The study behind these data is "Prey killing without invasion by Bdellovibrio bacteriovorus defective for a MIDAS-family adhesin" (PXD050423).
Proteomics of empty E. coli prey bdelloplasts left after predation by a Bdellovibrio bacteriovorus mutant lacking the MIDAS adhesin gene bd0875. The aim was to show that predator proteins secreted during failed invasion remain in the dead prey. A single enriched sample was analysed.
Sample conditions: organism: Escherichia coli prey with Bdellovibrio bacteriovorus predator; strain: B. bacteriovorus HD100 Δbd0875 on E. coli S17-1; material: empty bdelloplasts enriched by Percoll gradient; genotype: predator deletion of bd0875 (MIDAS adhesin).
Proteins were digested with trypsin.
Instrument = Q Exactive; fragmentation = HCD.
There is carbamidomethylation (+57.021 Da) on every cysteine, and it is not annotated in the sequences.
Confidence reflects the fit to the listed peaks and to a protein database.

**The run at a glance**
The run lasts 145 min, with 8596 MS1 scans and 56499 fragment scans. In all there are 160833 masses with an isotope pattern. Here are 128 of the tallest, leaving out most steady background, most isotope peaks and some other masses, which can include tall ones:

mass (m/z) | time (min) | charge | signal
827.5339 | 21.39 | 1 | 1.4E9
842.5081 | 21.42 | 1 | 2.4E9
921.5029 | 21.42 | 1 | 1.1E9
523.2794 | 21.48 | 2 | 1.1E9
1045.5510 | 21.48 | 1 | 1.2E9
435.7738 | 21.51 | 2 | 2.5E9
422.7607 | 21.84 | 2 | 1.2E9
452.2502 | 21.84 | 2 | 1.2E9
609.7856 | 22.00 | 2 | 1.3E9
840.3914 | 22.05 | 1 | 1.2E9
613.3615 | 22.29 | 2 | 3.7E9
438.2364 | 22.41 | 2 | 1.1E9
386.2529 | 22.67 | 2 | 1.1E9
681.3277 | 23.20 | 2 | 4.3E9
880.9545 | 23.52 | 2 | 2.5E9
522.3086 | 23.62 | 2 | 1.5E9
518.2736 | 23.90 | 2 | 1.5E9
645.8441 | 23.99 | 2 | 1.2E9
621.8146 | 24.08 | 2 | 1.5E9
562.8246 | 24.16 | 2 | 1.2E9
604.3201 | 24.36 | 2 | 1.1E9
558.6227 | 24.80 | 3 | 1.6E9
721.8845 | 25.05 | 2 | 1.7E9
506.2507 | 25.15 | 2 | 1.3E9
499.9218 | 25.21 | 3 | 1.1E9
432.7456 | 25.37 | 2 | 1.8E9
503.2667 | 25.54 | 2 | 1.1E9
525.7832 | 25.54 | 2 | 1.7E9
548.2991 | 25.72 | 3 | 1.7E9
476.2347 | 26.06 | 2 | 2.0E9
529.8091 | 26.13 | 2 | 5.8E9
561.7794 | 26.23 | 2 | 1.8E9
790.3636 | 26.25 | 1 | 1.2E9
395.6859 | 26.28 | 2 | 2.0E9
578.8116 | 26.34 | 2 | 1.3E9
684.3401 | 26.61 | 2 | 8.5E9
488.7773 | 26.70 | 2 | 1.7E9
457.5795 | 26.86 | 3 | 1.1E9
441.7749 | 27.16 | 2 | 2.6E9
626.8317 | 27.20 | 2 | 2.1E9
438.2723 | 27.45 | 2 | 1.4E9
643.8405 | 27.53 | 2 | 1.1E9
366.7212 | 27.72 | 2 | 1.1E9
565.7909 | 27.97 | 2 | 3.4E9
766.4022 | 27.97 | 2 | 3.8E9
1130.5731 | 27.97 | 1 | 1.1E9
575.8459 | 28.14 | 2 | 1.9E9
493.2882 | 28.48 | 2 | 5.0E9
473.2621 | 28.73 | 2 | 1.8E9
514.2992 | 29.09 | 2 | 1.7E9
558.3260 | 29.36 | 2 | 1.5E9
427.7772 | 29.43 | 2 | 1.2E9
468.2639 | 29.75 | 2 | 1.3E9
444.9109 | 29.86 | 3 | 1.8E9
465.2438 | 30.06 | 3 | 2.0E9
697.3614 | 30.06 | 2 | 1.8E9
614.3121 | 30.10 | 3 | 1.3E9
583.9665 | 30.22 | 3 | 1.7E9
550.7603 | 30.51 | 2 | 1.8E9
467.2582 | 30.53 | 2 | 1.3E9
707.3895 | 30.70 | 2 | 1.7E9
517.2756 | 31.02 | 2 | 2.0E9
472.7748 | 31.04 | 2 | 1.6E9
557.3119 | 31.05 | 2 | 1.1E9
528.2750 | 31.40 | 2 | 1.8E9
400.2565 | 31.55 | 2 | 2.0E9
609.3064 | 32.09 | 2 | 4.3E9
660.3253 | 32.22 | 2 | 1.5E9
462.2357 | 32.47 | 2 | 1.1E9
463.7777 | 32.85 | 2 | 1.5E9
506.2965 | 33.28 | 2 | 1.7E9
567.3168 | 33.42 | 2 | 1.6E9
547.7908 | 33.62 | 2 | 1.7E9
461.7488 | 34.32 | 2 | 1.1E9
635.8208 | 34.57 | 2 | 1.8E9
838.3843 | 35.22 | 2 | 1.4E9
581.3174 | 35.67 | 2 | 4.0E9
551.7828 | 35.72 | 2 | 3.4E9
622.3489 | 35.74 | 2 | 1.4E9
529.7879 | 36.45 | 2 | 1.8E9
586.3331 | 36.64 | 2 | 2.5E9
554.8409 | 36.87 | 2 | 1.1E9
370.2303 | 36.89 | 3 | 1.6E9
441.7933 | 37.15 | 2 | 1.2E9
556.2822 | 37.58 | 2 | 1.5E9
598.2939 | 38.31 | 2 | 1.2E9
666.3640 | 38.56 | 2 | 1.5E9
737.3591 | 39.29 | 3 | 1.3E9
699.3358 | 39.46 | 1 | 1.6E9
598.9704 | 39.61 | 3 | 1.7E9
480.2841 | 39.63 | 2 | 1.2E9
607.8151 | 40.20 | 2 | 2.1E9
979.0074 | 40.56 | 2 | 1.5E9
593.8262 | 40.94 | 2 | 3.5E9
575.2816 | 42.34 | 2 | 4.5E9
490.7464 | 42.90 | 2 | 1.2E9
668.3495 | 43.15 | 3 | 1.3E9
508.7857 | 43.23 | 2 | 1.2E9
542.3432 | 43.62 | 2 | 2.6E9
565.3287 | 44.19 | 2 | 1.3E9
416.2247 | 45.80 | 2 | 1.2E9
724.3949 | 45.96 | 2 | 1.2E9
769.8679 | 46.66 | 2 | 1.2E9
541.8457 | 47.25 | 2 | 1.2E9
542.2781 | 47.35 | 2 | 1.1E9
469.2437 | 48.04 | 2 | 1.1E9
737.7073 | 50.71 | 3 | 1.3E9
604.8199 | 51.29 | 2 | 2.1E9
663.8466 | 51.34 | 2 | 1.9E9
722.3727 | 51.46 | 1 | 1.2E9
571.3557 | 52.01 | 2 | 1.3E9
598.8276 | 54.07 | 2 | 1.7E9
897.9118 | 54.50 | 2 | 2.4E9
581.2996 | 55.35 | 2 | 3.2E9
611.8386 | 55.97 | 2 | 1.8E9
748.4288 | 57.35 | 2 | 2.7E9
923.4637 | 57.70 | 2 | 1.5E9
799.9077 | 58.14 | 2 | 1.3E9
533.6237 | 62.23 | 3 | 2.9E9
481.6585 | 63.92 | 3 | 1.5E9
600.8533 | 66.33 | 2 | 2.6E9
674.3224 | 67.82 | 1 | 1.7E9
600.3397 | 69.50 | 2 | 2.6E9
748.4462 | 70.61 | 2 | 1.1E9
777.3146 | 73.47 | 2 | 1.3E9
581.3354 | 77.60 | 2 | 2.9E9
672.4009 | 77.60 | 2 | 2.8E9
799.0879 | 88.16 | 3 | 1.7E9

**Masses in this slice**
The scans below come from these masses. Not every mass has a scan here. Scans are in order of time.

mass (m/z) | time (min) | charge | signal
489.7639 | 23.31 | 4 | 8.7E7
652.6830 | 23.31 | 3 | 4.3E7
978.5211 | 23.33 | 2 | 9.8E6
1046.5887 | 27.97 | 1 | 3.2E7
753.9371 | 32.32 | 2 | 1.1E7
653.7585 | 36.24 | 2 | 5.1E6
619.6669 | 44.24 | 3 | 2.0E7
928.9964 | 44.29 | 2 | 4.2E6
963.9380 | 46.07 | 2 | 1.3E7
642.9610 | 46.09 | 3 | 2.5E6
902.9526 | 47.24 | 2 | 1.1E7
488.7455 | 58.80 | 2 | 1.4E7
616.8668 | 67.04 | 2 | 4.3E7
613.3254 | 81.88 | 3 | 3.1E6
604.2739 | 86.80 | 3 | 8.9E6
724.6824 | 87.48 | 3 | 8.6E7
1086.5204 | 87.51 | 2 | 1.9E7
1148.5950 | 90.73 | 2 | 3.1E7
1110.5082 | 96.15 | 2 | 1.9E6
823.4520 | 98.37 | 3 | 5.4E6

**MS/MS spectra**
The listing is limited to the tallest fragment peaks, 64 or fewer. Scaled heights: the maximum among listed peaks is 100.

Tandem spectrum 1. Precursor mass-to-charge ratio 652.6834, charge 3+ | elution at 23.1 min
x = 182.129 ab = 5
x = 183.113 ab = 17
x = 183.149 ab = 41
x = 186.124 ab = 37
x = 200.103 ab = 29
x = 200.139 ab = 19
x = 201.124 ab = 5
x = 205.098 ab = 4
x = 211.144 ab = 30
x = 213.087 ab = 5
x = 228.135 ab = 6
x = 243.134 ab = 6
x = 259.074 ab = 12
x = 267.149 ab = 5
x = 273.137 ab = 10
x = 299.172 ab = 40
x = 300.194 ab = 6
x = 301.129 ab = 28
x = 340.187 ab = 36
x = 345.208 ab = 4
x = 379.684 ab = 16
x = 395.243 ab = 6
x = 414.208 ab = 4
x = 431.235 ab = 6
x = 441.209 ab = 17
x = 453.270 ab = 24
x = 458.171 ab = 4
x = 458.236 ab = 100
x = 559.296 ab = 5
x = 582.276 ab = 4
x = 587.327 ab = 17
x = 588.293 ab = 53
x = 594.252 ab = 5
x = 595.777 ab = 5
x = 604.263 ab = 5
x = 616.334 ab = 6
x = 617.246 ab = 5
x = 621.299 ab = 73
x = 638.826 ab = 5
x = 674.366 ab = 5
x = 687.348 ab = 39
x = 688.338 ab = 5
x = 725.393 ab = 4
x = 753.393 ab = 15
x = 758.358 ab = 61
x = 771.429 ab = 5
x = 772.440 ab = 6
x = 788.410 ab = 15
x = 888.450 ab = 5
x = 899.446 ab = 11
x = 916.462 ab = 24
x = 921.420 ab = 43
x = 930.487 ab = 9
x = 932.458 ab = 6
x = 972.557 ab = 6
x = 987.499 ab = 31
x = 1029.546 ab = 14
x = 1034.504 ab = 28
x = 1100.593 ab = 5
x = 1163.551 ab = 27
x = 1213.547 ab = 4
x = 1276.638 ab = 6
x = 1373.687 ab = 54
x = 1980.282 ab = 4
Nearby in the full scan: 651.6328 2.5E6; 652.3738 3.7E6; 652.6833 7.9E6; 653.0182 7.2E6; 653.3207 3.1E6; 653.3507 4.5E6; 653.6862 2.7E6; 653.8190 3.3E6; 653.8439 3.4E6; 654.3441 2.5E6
What each peak is: {"y(4)": 458.236, "y(5)": 621.299, "y(6)": 758.358, "y(6)²⁺": 379.684, "y(7)": 921.420, "y(8)": 1034.504, "y(9)": 1163.551, "y(9)²⁺": 582.276, "y(10)": 1276.638, "y(10)²⁺": 638.826, "y(11)": 1373.687, "y(11)²⁺": 687.348, "b(3)": 299.172, "y(4)-NH3": 441.209, "int. PL-CO": 183.149, "int. GK": 186.124, "int. AQ": 200.103, "int. QV-CO": 200.139, "int. PL": 211.144, "int. QV": 228.135, "int. LE": 243.134, "int. YH-CO": 273.137, "int. YH": 301.129, "int. PLE": 340.187, "int. PLEL": 453.270, "int. PLELY": 616.334, "int. PLELYH": 753.393}
Best hit: VAQVGKPLELYHYPADR 99%

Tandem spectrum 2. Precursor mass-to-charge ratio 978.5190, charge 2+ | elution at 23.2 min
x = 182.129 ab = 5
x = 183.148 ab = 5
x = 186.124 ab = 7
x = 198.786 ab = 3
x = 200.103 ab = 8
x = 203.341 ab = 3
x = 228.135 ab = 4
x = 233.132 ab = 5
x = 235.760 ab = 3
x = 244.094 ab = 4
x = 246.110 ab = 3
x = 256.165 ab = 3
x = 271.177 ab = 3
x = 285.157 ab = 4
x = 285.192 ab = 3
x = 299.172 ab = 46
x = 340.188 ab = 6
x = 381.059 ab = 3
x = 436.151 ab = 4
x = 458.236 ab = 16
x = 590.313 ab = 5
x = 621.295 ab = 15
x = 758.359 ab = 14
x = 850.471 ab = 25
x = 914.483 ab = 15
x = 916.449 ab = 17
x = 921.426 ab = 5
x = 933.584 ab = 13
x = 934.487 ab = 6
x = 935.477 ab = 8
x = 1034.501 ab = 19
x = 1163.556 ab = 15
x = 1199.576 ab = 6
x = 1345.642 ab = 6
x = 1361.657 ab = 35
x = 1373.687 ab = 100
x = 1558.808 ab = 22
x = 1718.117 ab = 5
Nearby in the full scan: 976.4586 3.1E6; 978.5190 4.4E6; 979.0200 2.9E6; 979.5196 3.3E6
Same neutral mass as scan 1, at another charge and at about the same time. The peaks in common include that scan's b(3), y(4), y(5), y(6), y(7), y(8), y(9) and y(11).
What each peak is: {"y(4)": 458.236, "y(5)": 621.295, "y(6)": 758.359, "y(7)": 921.426, "y(8)": 1034.501, "y(9)": 1163.556, "y(11)": 1373.687, "y(13)": 1558.808, "b(3)": 299.172, "a(3)": 271.177, "int. GK": 186.124, "int. AQ": 200.103, "int. QV": 228.135, "int. QVG": 285.157, "int. VGK": 285.192, "int. PLE": 340.188}
Best hit: VAQVGKPLELYHYPADR 99%

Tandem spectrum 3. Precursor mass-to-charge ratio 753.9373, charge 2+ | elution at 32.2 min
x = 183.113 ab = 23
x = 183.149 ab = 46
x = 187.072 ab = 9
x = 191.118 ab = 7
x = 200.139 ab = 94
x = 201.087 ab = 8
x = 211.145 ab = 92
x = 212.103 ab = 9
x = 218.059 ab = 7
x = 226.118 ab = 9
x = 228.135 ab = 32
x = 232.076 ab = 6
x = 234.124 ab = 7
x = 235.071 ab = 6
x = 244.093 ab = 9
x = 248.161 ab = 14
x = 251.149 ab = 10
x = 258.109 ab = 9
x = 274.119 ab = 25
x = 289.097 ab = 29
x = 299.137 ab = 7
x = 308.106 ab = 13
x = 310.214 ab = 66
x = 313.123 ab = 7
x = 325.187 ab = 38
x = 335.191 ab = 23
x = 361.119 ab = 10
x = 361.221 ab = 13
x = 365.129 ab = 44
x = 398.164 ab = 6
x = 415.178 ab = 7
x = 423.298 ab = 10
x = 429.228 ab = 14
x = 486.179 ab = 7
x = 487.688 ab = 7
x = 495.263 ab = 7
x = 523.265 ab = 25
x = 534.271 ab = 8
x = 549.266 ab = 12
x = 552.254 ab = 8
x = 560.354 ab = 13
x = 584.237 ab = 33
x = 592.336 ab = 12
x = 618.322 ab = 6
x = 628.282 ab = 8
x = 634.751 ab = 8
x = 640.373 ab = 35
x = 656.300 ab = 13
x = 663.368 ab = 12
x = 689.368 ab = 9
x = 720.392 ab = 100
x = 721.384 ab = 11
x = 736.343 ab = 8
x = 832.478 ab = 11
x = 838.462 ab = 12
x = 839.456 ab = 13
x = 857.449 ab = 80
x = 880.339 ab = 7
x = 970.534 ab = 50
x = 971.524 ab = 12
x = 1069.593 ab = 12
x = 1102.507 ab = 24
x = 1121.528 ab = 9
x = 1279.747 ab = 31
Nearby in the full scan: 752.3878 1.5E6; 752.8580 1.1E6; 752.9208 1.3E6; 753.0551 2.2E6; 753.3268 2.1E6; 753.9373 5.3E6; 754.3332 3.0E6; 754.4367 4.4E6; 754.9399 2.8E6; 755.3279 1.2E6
What each peak is: {"y(2)": 248.161, "y(3)": 335.191, "y(6)": 592.336, "y(7)": 663.368, "y(8)": 720.392, "y(9)": 857.449, "y(9)²⁺": 429.228, "y(10)": 970.534, "y(11)": 1069.593, "y(13)": 1279.747, "y(13)²⁺": 640.373, "b(2)": 228.135, "b(3)": 325.187, "a(2)": 200.139, "int. LP-CO": 183.149, "int. LP": 211.145, "int. LH": 251.149, "int. PLV": 310.214, "int. LPLV": 423.298, "int. PLVLH": 560.354}
Best hit: NLPLVLHGASGLSTK 99%

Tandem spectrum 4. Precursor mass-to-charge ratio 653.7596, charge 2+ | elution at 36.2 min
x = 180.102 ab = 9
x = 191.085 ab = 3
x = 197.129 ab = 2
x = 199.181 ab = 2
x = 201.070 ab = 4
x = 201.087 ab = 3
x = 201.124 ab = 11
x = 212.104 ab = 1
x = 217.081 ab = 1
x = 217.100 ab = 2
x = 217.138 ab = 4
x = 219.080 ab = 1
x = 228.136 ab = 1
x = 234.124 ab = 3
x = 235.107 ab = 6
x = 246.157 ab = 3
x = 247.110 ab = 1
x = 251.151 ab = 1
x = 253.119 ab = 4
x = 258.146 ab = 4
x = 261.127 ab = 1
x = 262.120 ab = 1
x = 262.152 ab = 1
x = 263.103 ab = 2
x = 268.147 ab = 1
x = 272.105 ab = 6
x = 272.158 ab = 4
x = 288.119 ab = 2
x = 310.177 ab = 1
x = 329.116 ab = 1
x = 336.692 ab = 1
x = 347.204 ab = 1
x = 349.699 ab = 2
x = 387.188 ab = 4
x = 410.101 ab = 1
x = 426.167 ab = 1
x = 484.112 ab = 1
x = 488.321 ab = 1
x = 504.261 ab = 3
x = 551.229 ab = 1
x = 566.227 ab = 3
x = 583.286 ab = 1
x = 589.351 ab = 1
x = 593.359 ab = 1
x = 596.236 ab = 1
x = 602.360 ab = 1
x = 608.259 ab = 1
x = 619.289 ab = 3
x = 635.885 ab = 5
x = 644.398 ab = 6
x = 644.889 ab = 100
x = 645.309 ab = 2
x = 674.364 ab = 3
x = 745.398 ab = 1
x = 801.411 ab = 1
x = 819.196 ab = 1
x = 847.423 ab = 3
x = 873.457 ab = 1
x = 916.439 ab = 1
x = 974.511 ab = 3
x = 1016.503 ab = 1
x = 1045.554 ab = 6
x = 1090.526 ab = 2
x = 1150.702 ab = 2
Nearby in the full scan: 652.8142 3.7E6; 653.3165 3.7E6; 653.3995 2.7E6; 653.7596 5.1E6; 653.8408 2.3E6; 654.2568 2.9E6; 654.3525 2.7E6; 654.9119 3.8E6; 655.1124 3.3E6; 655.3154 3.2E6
What each peak is: {"y(2)": 262.152, "y(4)": 488.321, "b(2)": 263.103, "b(6)": 819.196, "a(2)": 235.107}
Best hit: DFNCEDIISR with a potassium ion in place of a proton (+37.956 Da); the site is not settled 35% or other 65%

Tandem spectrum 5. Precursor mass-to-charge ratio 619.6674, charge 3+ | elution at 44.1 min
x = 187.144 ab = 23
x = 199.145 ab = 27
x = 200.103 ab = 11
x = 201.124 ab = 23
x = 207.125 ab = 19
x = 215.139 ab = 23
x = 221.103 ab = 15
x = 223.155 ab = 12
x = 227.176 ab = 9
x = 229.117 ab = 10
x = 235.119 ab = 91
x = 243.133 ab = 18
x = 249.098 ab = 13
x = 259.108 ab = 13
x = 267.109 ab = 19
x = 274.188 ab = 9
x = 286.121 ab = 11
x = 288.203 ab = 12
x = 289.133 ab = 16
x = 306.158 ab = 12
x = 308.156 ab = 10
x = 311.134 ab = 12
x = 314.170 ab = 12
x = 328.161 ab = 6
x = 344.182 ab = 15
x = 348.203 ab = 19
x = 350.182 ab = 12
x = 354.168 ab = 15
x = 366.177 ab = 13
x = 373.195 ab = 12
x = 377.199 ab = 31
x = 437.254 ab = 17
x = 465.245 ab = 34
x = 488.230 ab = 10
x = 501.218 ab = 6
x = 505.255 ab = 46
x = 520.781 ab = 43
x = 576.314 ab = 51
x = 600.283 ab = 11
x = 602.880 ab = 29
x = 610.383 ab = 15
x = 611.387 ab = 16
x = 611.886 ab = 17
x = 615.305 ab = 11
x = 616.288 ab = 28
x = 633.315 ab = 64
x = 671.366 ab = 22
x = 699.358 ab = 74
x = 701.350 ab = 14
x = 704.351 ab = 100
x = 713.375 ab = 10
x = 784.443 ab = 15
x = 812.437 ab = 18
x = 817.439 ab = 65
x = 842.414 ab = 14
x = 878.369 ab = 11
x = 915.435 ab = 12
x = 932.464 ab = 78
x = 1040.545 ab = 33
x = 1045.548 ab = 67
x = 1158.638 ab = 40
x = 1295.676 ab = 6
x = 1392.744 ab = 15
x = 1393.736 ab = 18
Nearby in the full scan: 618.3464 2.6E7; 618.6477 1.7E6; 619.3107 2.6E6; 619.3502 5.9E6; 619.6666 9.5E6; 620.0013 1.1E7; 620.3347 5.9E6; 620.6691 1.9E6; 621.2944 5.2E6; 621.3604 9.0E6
What each peak is: {"y(2)": 306.158, "y(3)": 377.199, "y(4)": 505.255, "y(5)": 633.315, "y(6)": 704.351, "y(7)": 817.439, "y(8)": 932.464, "y(9)": 1045.548, "y(10)": 1158.638, "y(11)": 1295.676, "y(12)": 1392.744, "b(2)": 199.145, "b(4)": 465.245, "b(6)": 699.358, "b(6)²⁺": 350.182, "b(7)": 812.437, "b(9)": 1040.545, "b(9)²⁺": 520.781, "y(2)-NH3": 289.133, "y(4)-NH3": 488.230, "y(5)-NH3": 616.288, "y(8)-NH3": 915.435, "a(4)": 437.254, "a(6)": 671.366, "a(7)": 784.443, "int. AQ": 200.103, "int. VE-CO": 201.124, "int. HP-CO": 207.125, "int. IL": 227.176, "int. VE": 229.117, "int. HP": 235.119, "int. EH-H2O": 249.098, "int. EH": 267.109, "int. AQQ": 328.161, "int. PHI": 348.203, "int. VEH": 366.177, "int. EHPH": 501.218, "int. PHILD": 576.314, "y(12) isotope": 1393.736}
Best hit: VVEHPHILDIAQQAMR 50% or VVEHPHIIDIAQQAMR 50%
These differ only by I and L, which have the same mass.

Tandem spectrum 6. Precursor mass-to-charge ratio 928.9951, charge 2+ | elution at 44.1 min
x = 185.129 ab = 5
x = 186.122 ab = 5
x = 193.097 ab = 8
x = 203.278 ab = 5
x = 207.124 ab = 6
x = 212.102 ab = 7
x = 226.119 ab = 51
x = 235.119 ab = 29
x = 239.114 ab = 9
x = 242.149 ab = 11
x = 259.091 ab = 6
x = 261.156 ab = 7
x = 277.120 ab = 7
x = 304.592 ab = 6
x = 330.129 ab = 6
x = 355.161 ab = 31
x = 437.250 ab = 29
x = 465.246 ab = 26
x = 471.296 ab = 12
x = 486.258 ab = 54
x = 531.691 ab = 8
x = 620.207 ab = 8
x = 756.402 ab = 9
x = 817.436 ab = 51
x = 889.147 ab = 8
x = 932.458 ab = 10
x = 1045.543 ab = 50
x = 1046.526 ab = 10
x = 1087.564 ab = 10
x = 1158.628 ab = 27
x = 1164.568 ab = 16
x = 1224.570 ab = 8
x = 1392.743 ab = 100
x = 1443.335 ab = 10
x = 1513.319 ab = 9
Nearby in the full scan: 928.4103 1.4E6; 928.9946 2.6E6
What each peak is: {"y(7)": 817.436, "y(8)": 932.458, "y(9)": 1045.543, "y(10)": 1158.628, "y(12)": 1392.743, "b(4)": 465.246, "y(13)-H2O²⁺": 756.402, "a(4)": 437.250, "int. IA": 185.129, "int. HP-CO": 207.124, "int. HP": 235.119}
Best hit: VVEHPHILDIAQQAMR 45% or VVEHPHIIDIAQQAMR 45%
These differ only by I and L, which have the same mass.

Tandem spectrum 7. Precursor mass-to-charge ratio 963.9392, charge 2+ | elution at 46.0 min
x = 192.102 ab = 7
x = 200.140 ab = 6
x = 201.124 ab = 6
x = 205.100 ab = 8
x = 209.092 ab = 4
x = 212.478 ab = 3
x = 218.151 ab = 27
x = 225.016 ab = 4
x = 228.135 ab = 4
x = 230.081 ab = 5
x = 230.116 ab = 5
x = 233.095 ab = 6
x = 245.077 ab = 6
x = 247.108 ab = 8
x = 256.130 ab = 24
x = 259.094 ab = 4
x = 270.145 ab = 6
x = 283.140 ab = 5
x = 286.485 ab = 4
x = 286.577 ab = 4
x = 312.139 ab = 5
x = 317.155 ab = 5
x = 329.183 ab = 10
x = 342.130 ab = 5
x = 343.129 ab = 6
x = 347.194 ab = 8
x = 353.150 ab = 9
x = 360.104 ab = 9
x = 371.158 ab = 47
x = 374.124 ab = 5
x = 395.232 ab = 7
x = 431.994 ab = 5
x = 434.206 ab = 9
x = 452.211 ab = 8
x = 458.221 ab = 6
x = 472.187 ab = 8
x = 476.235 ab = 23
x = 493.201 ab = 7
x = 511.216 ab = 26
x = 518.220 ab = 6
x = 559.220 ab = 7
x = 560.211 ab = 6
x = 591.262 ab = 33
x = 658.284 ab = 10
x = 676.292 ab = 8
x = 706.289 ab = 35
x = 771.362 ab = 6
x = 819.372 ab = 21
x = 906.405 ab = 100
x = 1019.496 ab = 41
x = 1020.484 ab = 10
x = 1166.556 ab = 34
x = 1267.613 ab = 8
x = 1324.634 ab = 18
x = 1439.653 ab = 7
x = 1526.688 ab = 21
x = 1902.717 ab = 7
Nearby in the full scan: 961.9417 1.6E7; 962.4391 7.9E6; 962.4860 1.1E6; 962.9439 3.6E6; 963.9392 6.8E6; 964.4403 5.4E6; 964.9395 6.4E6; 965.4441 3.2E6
What each peak is: {"y(2)": 218.151, "y(3)": 347.194, "y(4)": 476.235, "y(5)": 591.262, "y(6)": 706.289, "y(7)": 819.372, "y(8)": 906.405, "y(9)": 1019.496, "y(10)": 1166.556, "y(11)": 1267.613, "y(12)": 1324.634, "y(13)": 1439.653, "y(14)": 1526.688, "b(2)": 233.095, "y(2)-H2O": 200.140, "y(2)-NH3": 201.124, "y(3)-H2O": 329.183, "y(4)-H2O": 458.221, "b(3)-H2O": 312.139, "a(2)": 205.100, "int. DE": 245.077, "int. PAS": 256.130, "int. EE": 259.094, "int. TPA": 270.145, "int. DDE": 360.104, "int. PASD": 371.158}
Best hit: MTPASDGTFISIDDEEAK 99%

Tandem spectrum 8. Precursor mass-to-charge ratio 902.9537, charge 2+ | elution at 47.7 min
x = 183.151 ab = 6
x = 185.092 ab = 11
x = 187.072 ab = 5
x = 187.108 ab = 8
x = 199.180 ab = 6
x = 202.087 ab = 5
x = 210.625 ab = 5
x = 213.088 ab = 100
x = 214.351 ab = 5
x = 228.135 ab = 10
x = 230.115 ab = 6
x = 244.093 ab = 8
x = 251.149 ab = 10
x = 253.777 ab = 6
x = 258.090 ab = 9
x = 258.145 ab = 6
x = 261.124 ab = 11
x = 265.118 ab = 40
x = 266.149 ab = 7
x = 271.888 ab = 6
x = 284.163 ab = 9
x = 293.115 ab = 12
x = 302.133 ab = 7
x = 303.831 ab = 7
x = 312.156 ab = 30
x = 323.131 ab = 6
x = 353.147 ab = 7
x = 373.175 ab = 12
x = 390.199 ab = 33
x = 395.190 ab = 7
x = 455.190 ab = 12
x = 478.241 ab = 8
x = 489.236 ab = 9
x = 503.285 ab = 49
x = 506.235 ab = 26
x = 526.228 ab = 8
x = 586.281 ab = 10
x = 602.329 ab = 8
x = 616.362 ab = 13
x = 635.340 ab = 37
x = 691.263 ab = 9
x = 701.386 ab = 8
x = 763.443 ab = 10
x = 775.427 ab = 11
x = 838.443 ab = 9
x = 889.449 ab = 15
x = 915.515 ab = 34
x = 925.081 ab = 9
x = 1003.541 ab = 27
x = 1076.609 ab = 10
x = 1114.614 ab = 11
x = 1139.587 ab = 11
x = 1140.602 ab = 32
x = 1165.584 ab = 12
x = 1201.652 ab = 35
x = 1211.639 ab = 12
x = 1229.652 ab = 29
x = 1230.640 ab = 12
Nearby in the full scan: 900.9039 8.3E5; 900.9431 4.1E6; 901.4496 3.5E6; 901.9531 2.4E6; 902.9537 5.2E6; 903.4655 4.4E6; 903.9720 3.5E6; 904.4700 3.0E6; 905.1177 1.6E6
What each peak is: {"y(3)": 390.199, "y(4)": 503.285, "y(5)": 616.362, "y(8)": 915.515, "y(10)": 1114.614, "y(11)": 1201.652, "b(2)": 293.115, "y(2)-H2O": 258.145, "y(3)-NH3": 373.175, "a(2)": 265.118, "int. DVS": 302.133, "int. PDV": 312.156}
Best hit: YEPDVSAQGELILNEK 90%

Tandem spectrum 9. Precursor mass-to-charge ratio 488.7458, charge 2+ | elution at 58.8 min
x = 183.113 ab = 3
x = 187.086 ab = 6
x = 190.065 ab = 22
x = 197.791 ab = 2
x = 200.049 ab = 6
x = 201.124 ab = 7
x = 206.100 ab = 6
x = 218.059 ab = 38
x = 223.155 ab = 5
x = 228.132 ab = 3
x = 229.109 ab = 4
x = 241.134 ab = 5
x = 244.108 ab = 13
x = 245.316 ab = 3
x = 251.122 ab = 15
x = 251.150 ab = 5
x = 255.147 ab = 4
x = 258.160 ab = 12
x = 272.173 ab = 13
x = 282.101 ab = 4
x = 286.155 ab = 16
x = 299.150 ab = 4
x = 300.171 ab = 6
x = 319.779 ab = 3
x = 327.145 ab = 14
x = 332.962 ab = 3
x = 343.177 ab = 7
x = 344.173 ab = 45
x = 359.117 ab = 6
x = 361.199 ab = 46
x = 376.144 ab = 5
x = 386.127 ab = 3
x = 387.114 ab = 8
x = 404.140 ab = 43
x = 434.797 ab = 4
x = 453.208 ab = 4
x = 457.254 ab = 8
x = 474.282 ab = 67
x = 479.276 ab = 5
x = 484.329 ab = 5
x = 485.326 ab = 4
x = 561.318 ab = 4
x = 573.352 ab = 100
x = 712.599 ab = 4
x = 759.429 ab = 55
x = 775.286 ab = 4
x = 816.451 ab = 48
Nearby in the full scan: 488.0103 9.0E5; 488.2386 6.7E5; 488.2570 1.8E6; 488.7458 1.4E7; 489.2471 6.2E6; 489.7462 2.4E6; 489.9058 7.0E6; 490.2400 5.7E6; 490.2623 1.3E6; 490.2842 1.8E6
What each peak is: {"y(2)": 361.199, "y(3)": 474.282, "y(4)": 573.352, "y(5)": 759.429, "y(6)": 816.451, "b(2)": 218.059, "b(3)": 404.140, "y(2)-NH3": 344.173, "y(3)-NH3": 457.254, "b(2)-H2O": 200.049, "b(3)-H2O": 386.127, "a(2)": 190.065, "a(3)": 376.144, "int. GW": 244.108, "int. WV-CO": 258.160, "int. WV": 286.155, "int. IW": 300.171, "int. GWV": 343.177}
Best hit: CGWVIWR 99%

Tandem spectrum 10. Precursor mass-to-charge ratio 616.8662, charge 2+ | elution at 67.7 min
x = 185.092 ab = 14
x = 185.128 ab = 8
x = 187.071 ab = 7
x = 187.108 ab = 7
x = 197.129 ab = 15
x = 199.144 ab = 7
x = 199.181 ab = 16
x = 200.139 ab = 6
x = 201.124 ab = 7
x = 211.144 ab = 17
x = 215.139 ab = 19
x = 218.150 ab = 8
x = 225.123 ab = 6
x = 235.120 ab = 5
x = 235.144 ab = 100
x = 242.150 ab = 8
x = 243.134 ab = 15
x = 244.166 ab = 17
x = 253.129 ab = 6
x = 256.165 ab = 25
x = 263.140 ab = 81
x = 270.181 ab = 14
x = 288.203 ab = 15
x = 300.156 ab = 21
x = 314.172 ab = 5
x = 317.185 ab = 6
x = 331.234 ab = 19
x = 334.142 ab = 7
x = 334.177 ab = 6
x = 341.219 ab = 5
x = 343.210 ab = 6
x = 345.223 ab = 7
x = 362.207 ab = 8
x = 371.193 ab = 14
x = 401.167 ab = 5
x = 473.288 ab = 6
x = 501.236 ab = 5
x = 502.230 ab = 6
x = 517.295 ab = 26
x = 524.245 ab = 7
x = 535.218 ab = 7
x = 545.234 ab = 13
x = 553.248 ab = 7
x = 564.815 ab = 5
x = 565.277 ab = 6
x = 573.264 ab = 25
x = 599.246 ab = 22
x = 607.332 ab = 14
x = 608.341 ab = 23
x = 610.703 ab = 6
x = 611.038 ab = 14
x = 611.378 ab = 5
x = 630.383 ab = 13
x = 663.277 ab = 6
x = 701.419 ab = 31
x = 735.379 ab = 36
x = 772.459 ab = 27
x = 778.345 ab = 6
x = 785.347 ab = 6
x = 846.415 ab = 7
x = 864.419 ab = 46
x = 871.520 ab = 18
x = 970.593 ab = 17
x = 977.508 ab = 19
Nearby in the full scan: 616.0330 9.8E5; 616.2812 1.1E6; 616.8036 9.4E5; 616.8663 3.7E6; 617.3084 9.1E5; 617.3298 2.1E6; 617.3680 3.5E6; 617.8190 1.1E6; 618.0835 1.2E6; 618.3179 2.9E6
What each peak is: {"y(2)": 218.150, "y(3)": 331.234, "y(5)": 517.295, "y(6)": 630.383, "y(7)": 701.419, "y(8)": 772.459, "y(9)": 871.520, "y(10)": 970.593, "b(2)": 263.140, "b(3)": 362.207, "y(2)-H2O": 200.139, "y(2)-NH3": 201.124, "a(2)": 235.144, "int. VAA": 242.150, "int. AAL": 256.165, "int. VVA": 270.181, "int. LGE": 300.156, "int. ELA": 314.172, "int. VVAA": 341.219, "int. ALGE": 371.193}
Best hit: YVVVAALGELAK 99%

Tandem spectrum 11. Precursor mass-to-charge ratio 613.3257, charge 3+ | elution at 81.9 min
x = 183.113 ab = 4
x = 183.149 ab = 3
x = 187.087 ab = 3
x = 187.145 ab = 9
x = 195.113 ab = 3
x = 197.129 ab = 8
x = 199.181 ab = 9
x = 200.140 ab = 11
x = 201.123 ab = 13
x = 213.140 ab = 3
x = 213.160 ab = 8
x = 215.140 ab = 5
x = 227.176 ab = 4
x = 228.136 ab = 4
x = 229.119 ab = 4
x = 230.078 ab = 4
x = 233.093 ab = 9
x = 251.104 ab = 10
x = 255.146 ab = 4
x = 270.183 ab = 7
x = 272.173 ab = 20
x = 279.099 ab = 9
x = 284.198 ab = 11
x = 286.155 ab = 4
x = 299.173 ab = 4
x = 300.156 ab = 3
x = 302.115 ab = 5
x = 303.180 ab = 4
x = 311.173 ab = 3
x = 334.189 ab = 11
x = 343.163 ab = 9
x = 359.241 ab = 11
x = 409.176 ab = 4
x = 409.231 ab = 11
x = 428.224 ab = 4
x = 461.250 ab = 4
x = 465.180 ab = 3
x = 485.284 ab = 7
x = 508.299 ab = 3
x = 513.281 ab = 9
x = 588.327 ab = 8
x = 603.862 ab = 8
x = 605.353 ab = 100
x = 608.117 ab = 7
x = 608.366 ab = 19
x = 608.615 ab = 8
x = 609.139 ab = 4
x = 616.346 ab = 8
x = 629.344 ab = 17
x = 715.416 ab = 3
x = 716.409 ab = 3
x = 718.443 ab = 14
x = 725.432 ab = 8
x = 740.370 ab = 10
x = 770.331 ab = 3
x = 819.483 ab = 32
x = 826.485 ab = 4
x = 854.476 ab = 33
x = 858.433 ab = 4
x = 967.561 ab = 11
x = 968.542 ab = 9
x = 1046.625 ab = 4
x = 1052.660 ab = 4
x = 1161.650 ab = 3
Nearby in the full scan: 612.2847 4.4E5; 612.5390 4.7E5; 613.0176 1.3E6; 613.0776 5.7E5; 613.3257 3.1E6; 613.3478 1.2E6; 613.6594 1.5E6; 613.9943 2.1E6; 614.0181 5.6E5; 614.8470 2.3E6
What each peak is: {"y(2)": 272.173, "y(3)": 409.231, "y(4)": 508.299, "y(5)": 605.353, "y(5)²⁺": 303.180, "y(6)": 718.443, "y(7)": 819.483, "y(9)": 1046.625, "y(10)": 1161.650, "b(2)": 279.099, "b(3)": 465.180, "y(2)-NH3": 255.146, "y(5)-NH3": 588.327, "y(11)-NH3²⁺": 629.344, "a(2)": 251.104, "int. IT-CO": 187.145, "int. PV": 197.129, "int. NI-CO": 200.140, "int. LD-CO": 201.123, "int. VL": 213.160, "int. IT": 215.140, "int. NI": 228.136, "int. LD": 229.119, "int. DN": 230.078, "int. WV": 286.155, "int. DW": 302.115, "int. PVH": 334.189, "int. LDN": 343.163}
Best hit: YDWVLDNITIPVHPR 99%

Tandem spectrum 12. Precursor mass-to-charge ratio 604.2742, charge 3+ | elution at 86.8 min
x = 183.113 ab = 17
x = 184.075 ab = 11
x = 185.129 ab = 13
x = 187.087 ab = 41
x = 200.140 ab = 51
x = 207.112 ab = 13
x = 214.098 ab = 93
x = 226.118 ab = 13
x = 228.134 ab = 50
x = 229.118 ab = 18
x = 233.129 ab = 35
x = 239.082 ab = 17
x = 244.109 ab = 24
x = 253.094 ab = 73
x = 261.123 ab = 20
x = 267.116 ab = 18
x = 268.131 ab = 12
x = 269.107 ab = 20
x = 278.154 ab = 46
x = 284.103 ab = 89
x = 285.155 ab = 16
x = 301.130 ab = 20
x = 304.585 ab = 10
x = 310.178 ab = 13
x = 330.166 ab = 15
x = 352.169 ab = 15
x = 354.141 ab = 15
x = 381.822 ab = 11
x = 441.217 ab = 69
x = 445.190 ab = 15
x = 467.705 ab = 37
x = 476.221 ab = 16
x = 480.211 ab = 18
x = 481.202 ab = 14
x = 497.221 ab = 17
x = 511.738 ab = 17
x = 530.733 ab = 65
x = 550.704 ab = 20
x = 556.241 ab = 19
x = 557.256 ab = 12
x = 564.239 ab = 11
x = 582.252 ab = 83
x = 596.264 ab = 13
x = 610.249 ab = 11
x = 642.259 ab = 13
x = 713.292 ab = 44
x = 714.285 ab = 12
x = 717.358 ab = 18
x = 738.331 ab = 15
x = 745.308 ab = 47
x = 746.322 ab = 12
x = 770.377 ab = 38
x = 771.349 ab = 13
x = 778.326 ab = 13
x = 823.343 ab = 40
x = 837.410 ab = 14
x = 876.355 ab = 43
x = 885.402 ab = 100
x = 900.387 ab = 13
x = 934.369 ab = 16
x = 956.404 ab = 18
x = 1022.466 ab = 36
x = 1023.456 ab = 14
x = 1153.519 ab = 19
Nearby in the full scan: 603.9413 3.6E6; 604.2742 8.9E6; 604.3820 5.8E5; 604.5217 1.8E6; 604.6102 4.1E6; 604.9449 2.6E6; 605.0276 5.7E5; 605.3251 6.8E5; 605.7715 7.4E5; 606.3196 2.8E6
What each peak is: {"y(2)": 278.154, "y(3)": 441.217, "y(4)": 556.241, "y(6)": 770.377, "y(7)": 885.402, "y(8)": 1022.466, "y(8)²⁺": 511.738, "y(9)": 1153.519, "b(2)": 301.130, "y(2)-NH3": 261.123, "b(2)-NH3": 284.103, "b(13)-H2O²⁺": 823.343, "int. NLG": 285.155, "int. DTL": 330.166, "int. HDT": 354.141}
Best hit: WNLGWMHDTLDYMK as its M+1 isotope 99%

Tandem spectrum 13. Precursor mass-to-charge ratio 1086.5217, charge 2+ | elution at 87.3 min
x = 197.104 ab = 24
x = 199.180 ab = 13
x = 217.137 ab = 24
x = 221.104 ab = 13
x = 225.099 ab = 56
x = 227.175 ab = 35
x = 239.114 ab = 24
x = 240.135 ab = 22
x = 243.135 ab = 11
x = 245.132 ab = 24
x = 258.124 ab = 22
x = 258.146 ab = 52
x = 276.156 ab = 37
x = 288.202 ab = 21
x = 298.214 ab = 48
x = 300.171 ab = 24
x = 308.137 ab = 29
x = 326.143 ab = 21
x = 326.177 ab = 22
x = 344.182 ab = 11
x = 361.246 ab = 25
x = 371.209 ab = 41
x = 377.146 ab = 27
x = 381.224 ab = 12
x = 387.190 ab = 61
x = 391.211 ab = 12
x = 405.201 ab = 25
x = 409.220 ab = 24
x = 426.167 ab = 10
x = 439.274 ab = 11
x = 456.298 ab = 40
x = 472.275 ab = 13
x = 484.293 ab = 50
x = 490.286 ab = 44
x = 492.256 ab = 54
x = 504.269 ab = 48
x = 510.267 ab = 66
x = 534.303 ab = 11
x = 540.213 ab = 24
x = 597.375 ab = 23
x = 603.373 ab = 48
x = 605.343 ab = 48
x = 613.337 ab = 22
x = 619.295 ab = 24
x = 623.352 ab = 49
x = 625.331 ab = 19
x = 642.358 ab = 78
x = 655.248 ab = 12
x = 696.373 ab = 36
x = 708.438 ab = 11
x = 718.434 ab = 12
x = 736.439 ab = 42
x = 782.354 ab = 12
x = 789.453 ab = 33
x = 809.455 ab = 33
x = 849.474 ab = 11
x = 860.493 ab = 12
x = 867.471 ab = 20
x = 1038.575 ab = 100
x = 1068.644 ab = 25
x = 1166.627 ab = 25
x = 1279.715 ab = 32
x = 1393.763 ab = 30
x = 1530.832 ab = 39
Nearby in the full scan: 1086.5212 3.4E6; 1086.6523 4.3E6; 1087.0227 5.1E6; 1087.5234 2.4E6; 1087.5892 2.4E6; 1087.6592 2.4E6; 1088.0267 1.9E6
What each peak is: {"y(2)": 276.156, "y(3)": 405.201, "y(4)": 504.269, "y(5)": 619.295, "y(6)": 782.354, "b(4)": 409.220, "b(5)": 510.267, "b(6)": 623.352, "b(7)": 736.439, "b(8)": 867.471, "y(2)-H2O": 258.146, "y(3)-H2O": 387.190, "b(4)-H2O": 391.211, "b(5)-H2O": 492.256, "b(6)-H2O": 605.343, "b(7)-H2O": 718.434, "b(8)-H2O": 849.474, "a(4)": 381.224, "a(7)": 708.438, "int. FDN": 377.146, "int. FYD": 426.167, "int. DNFY": 540.213}
Best hit: ALSHTLLMFDNFYDVEEK 99%

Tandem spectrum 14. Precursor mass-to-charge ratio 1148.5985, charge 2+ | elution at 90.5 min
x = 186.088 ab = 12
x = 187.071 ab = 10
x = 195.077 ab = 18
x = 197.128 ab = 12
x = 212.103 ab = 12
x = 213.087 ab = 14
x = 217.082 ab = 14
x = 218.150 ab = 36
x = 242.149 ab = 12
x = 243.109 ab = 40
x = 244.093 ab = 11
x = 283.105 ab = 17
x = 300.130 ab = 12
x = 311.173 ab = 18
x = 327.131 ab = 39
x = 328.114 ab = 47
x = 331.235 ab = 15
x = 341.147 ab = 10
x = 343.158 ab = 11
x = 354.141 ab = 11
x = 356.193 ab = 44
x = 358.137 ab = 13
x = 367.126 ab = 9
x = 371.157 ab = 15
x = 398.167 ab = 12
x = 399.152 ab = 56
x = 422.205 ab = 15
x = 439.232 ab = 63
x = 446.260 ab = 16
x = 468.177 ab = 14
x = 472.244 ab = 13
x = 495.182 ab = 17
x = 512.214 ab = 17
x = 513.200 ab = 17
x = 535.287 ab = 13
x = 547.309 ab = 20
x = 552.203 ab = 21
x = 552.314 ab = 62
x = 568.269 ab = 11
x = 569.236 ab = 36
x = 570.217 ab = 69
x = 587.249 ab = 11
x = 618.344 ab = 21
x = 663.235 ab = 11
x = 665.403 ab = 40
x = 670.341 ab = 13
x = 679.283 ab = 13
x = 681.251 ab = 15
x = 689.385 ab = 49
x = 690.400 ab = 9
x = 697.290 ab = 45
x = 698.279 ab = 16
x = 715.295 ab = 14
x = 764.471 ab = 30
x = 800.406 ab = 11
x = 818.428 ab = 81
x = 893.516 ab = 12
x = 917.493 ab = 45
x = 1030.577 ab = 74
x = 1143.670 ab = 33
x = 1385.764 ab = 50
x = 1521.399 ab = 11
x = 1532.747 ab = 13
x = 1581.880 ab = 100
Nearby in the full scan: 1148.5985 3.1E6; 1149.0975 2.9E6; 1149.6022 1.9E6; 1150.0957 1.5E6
What each peak is: {"y(2)": 218.150, "y(3)": 331.235, "y(4)": 446.260, "y(5)": 547.309, "y(6)": 618.344, "y(7)": 689.385, "y(8)": 818.428, "y(9)": 917.493, "y(10)": 1030.577, "y(11)": 1143.670, "y(13)": 1385.764, "y(15)": 1581.880, "b(6)": 587.249, "b(7)": 715.295, "y(8)-H2O": 800.406, "b(2)-H2O": 212.103, "b(2)-NH3": 213.087, "b(3)-H2O": 327.131, "b(3)-NH3": 328.114, "b(4)-H2O": 398.167, "b(4)-NH3": 399.152, "b(5)-H2O": 512.214, "b(5)-NH3": 513.200, "b(6)-H2O": 569.236, "b(6)-NH3": 570.217, "b(7)-H2O": 697.290, "b(7)-NH3": 698.279, "int. AN": 186.088, "int. DA": 187.071, "int. PV": 197.128, "int. TD": 217.082, "int. QI": 242.149, "int. NQ": 243.109, "int. NGQ": 300.130, "int. PVN": 311.173, "int. NQI": 356.193, "int. DANG": 358.137, "int. QPVN": 439.232, "int. PVNQI": 552.314, "int. PVNQIL": 665.403}
Best hit: QTDANGQPVNQILVEAATDIAK 99%

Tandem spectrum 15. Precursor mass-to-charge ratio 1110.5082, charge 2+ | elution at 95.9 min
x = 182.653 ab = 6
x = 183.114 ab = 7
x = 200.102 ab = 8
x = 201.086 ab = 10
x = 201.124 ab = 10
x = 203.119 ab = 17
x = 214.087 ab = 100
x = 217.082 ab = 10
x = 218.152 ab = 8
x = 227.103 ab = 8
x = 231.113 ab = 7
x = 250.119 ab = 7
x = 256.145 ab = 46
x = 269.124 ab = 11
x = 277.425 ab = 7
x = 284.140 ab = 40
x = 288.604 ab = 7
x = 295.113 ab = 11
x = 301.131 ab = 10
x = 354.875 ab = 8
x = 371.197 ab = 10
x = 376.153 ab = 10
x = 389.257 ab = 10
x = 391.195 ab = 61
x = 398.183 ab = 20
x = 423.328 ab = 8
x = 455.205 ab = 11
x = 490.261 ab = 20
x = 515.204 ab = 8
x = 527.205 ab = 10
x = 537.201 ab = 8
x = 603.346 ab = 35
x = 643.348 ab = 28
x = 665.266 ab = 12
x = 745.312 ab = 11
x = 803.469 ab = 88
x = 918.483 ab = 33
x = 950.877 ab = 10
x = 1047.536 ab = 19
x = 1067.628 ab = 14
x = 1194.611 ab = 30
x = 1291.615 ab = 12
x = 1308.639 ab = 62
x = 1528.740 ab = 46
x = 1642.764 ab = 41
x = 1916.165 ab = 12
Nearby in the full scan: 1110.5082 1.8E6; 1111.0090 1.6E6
What each peak is: {"y(3)": 391.195, "y(4)": 490.261, "y(5)": 603.346, "y(7)": 803.469, "y(8)": 918.483, "y(9)": 1047.536, "y(10)": 1194.611, "y(11)": 1308.639, "y(13)": 1528.740, "y(14)": 1642.764, "b(2)": 295.113, "y(11)-NH3": 1291.615, "b(2)-CH4SO": 231.113, "int. SI-H2O": 183.114, "int. SI": 201.124, "int. SE": 217.082, "int. PW-CO": 256.145, "int. PW": 284.140, "int. WN": 301.131, "int. PWN": 398.183, "int. PWNG": 455.205}
Best hit: FM(+15.99)PWNGYNFEDSILVSER 99%

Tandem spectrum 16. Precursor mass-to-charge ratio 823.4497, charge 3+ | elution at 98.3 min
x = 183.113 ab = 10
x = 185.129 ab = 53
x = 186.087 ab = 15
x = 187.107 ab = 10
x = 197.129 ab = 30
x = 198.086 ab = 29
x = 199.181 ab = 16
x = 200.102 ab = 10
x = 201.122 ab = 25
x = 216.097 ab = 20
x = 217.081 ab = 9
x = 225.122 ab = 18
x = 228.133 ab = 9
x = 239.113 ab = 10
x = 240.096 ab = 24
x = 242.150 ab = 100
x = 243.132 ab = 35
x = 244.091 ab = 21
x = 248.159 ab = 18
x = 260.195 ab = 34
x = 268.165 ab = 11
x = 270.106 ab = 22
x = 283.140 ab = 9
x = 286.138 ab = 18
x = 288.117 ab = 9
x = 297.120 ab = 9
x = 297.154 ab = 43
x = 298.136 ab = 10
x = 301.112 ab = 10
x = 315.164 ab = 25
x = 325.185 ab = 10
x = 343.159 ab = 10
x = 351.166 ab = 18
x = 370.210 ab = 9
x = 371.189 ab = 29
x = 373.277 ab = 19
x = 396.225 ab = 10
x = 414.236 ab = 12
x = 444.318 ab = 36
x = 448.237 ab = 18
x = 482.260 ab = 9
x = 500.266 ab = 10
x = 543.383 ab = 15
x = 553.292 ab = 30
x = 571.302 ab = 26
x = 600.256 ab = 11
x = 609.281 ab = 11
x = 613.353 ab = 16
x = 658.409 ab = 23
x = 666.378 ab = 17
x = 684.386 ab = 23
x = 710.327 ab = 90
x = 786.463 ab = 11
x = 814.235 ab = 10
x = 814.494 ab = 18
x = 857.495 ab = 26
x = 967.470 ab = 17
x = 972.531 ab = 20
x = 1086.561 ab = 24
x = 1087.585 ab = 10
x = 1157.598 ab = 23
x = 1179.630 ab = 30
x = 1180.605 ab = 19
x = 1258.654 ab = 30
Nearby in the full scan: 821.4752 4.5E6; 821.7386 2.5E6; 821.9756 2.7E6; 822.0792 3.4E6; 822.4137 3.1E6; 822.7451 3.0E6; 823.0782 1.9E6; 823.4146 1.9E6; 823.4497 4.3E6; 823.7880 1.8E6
What each peak is: {"y(2)": 260.195, "y(3)": 373.277, "y(4)": 444.318, "y(5)": 543.383, "y(6)": 658.409, "y(7)": 786.463, "y(8)": 857.495, "y(9)": 972.531, "y(10)": 1086.561, "y(11)": 1157.598, "y(12)": 1258.654, "b(2)": 185.129, "b(4)": 371.189, "b(6)": 571.302, "b(7)": 684.386, "b(6)-H2O": 553.292, "b(7)-H2O": 666.378, "int. ADT-H2O": 270.106, "int. AN(+0.98)V": 286.138, "int. ADT": 288.117, "int. AND": 301.112, "int. QDV": 343.159}
Best hit: ALADTVLLQAN(+0.98)VTANDAQDVALLK 45% or ALADTVLLQANVTANDAQDVALLK as its M+1 isotope 30% or ALADTVLLQ(+0.98)ANVTANDAQDVALLK 10%
Either deamidation, or the instrument picked a heavier isotope.

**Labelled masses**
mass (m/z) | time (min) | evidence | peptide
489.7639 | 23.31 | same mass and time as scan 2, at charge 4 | VAQVGKPLELYHYPADR
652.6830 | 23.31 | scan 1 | VAQVGKPLELYHYPADR
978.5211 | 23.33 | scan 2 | VAQVGKPLELYHYPADR
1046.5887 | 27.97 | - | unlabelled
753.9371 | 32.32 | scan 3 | NLPLVLHGASGLSTK
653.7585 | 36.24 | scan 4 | DFNCEDIISR, carrying a potassium ion in place of a proton (+37.956 Da) at an undetermined site (only a guess)
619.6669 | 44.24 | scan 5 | VVEHPHILDIAQQAMR (I or L uncertain)
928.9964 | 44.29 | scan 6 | VVEHPHILDIAQQAMR (I or L uncertain)
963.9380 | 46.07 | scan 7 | MTPASDGTFISIDDEEAK
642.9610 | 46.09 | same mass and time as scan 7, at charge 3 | MTPASDGTFISIDDEEAK
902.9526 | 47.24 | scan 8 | YEPDVSAQGELILNEK
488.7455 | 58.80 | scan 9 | CGWVIWR
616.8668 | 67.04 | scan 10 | YVVVAALGELAK
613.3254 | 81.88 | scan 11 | YDWVLDNITIPVHPR
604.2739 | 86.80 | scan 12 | WNLGWMHDTLDYMK as its M+1 isotope
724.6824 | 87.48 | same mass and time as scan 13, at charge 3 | ALSHTLLMFDNFYDVEEK
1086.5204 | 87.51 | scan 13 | ALSHTLLMFDNFYDVEEK
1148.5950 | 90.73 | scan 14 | QTDANGQPVNQILVEAATDIAK
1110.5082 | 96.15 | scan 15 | FM(+15.99)PWNGYNFEDSILVSER
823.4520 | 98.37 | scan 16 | ALADTVLLQAN(+0.98)VTANDAQDVALLK (uncertain)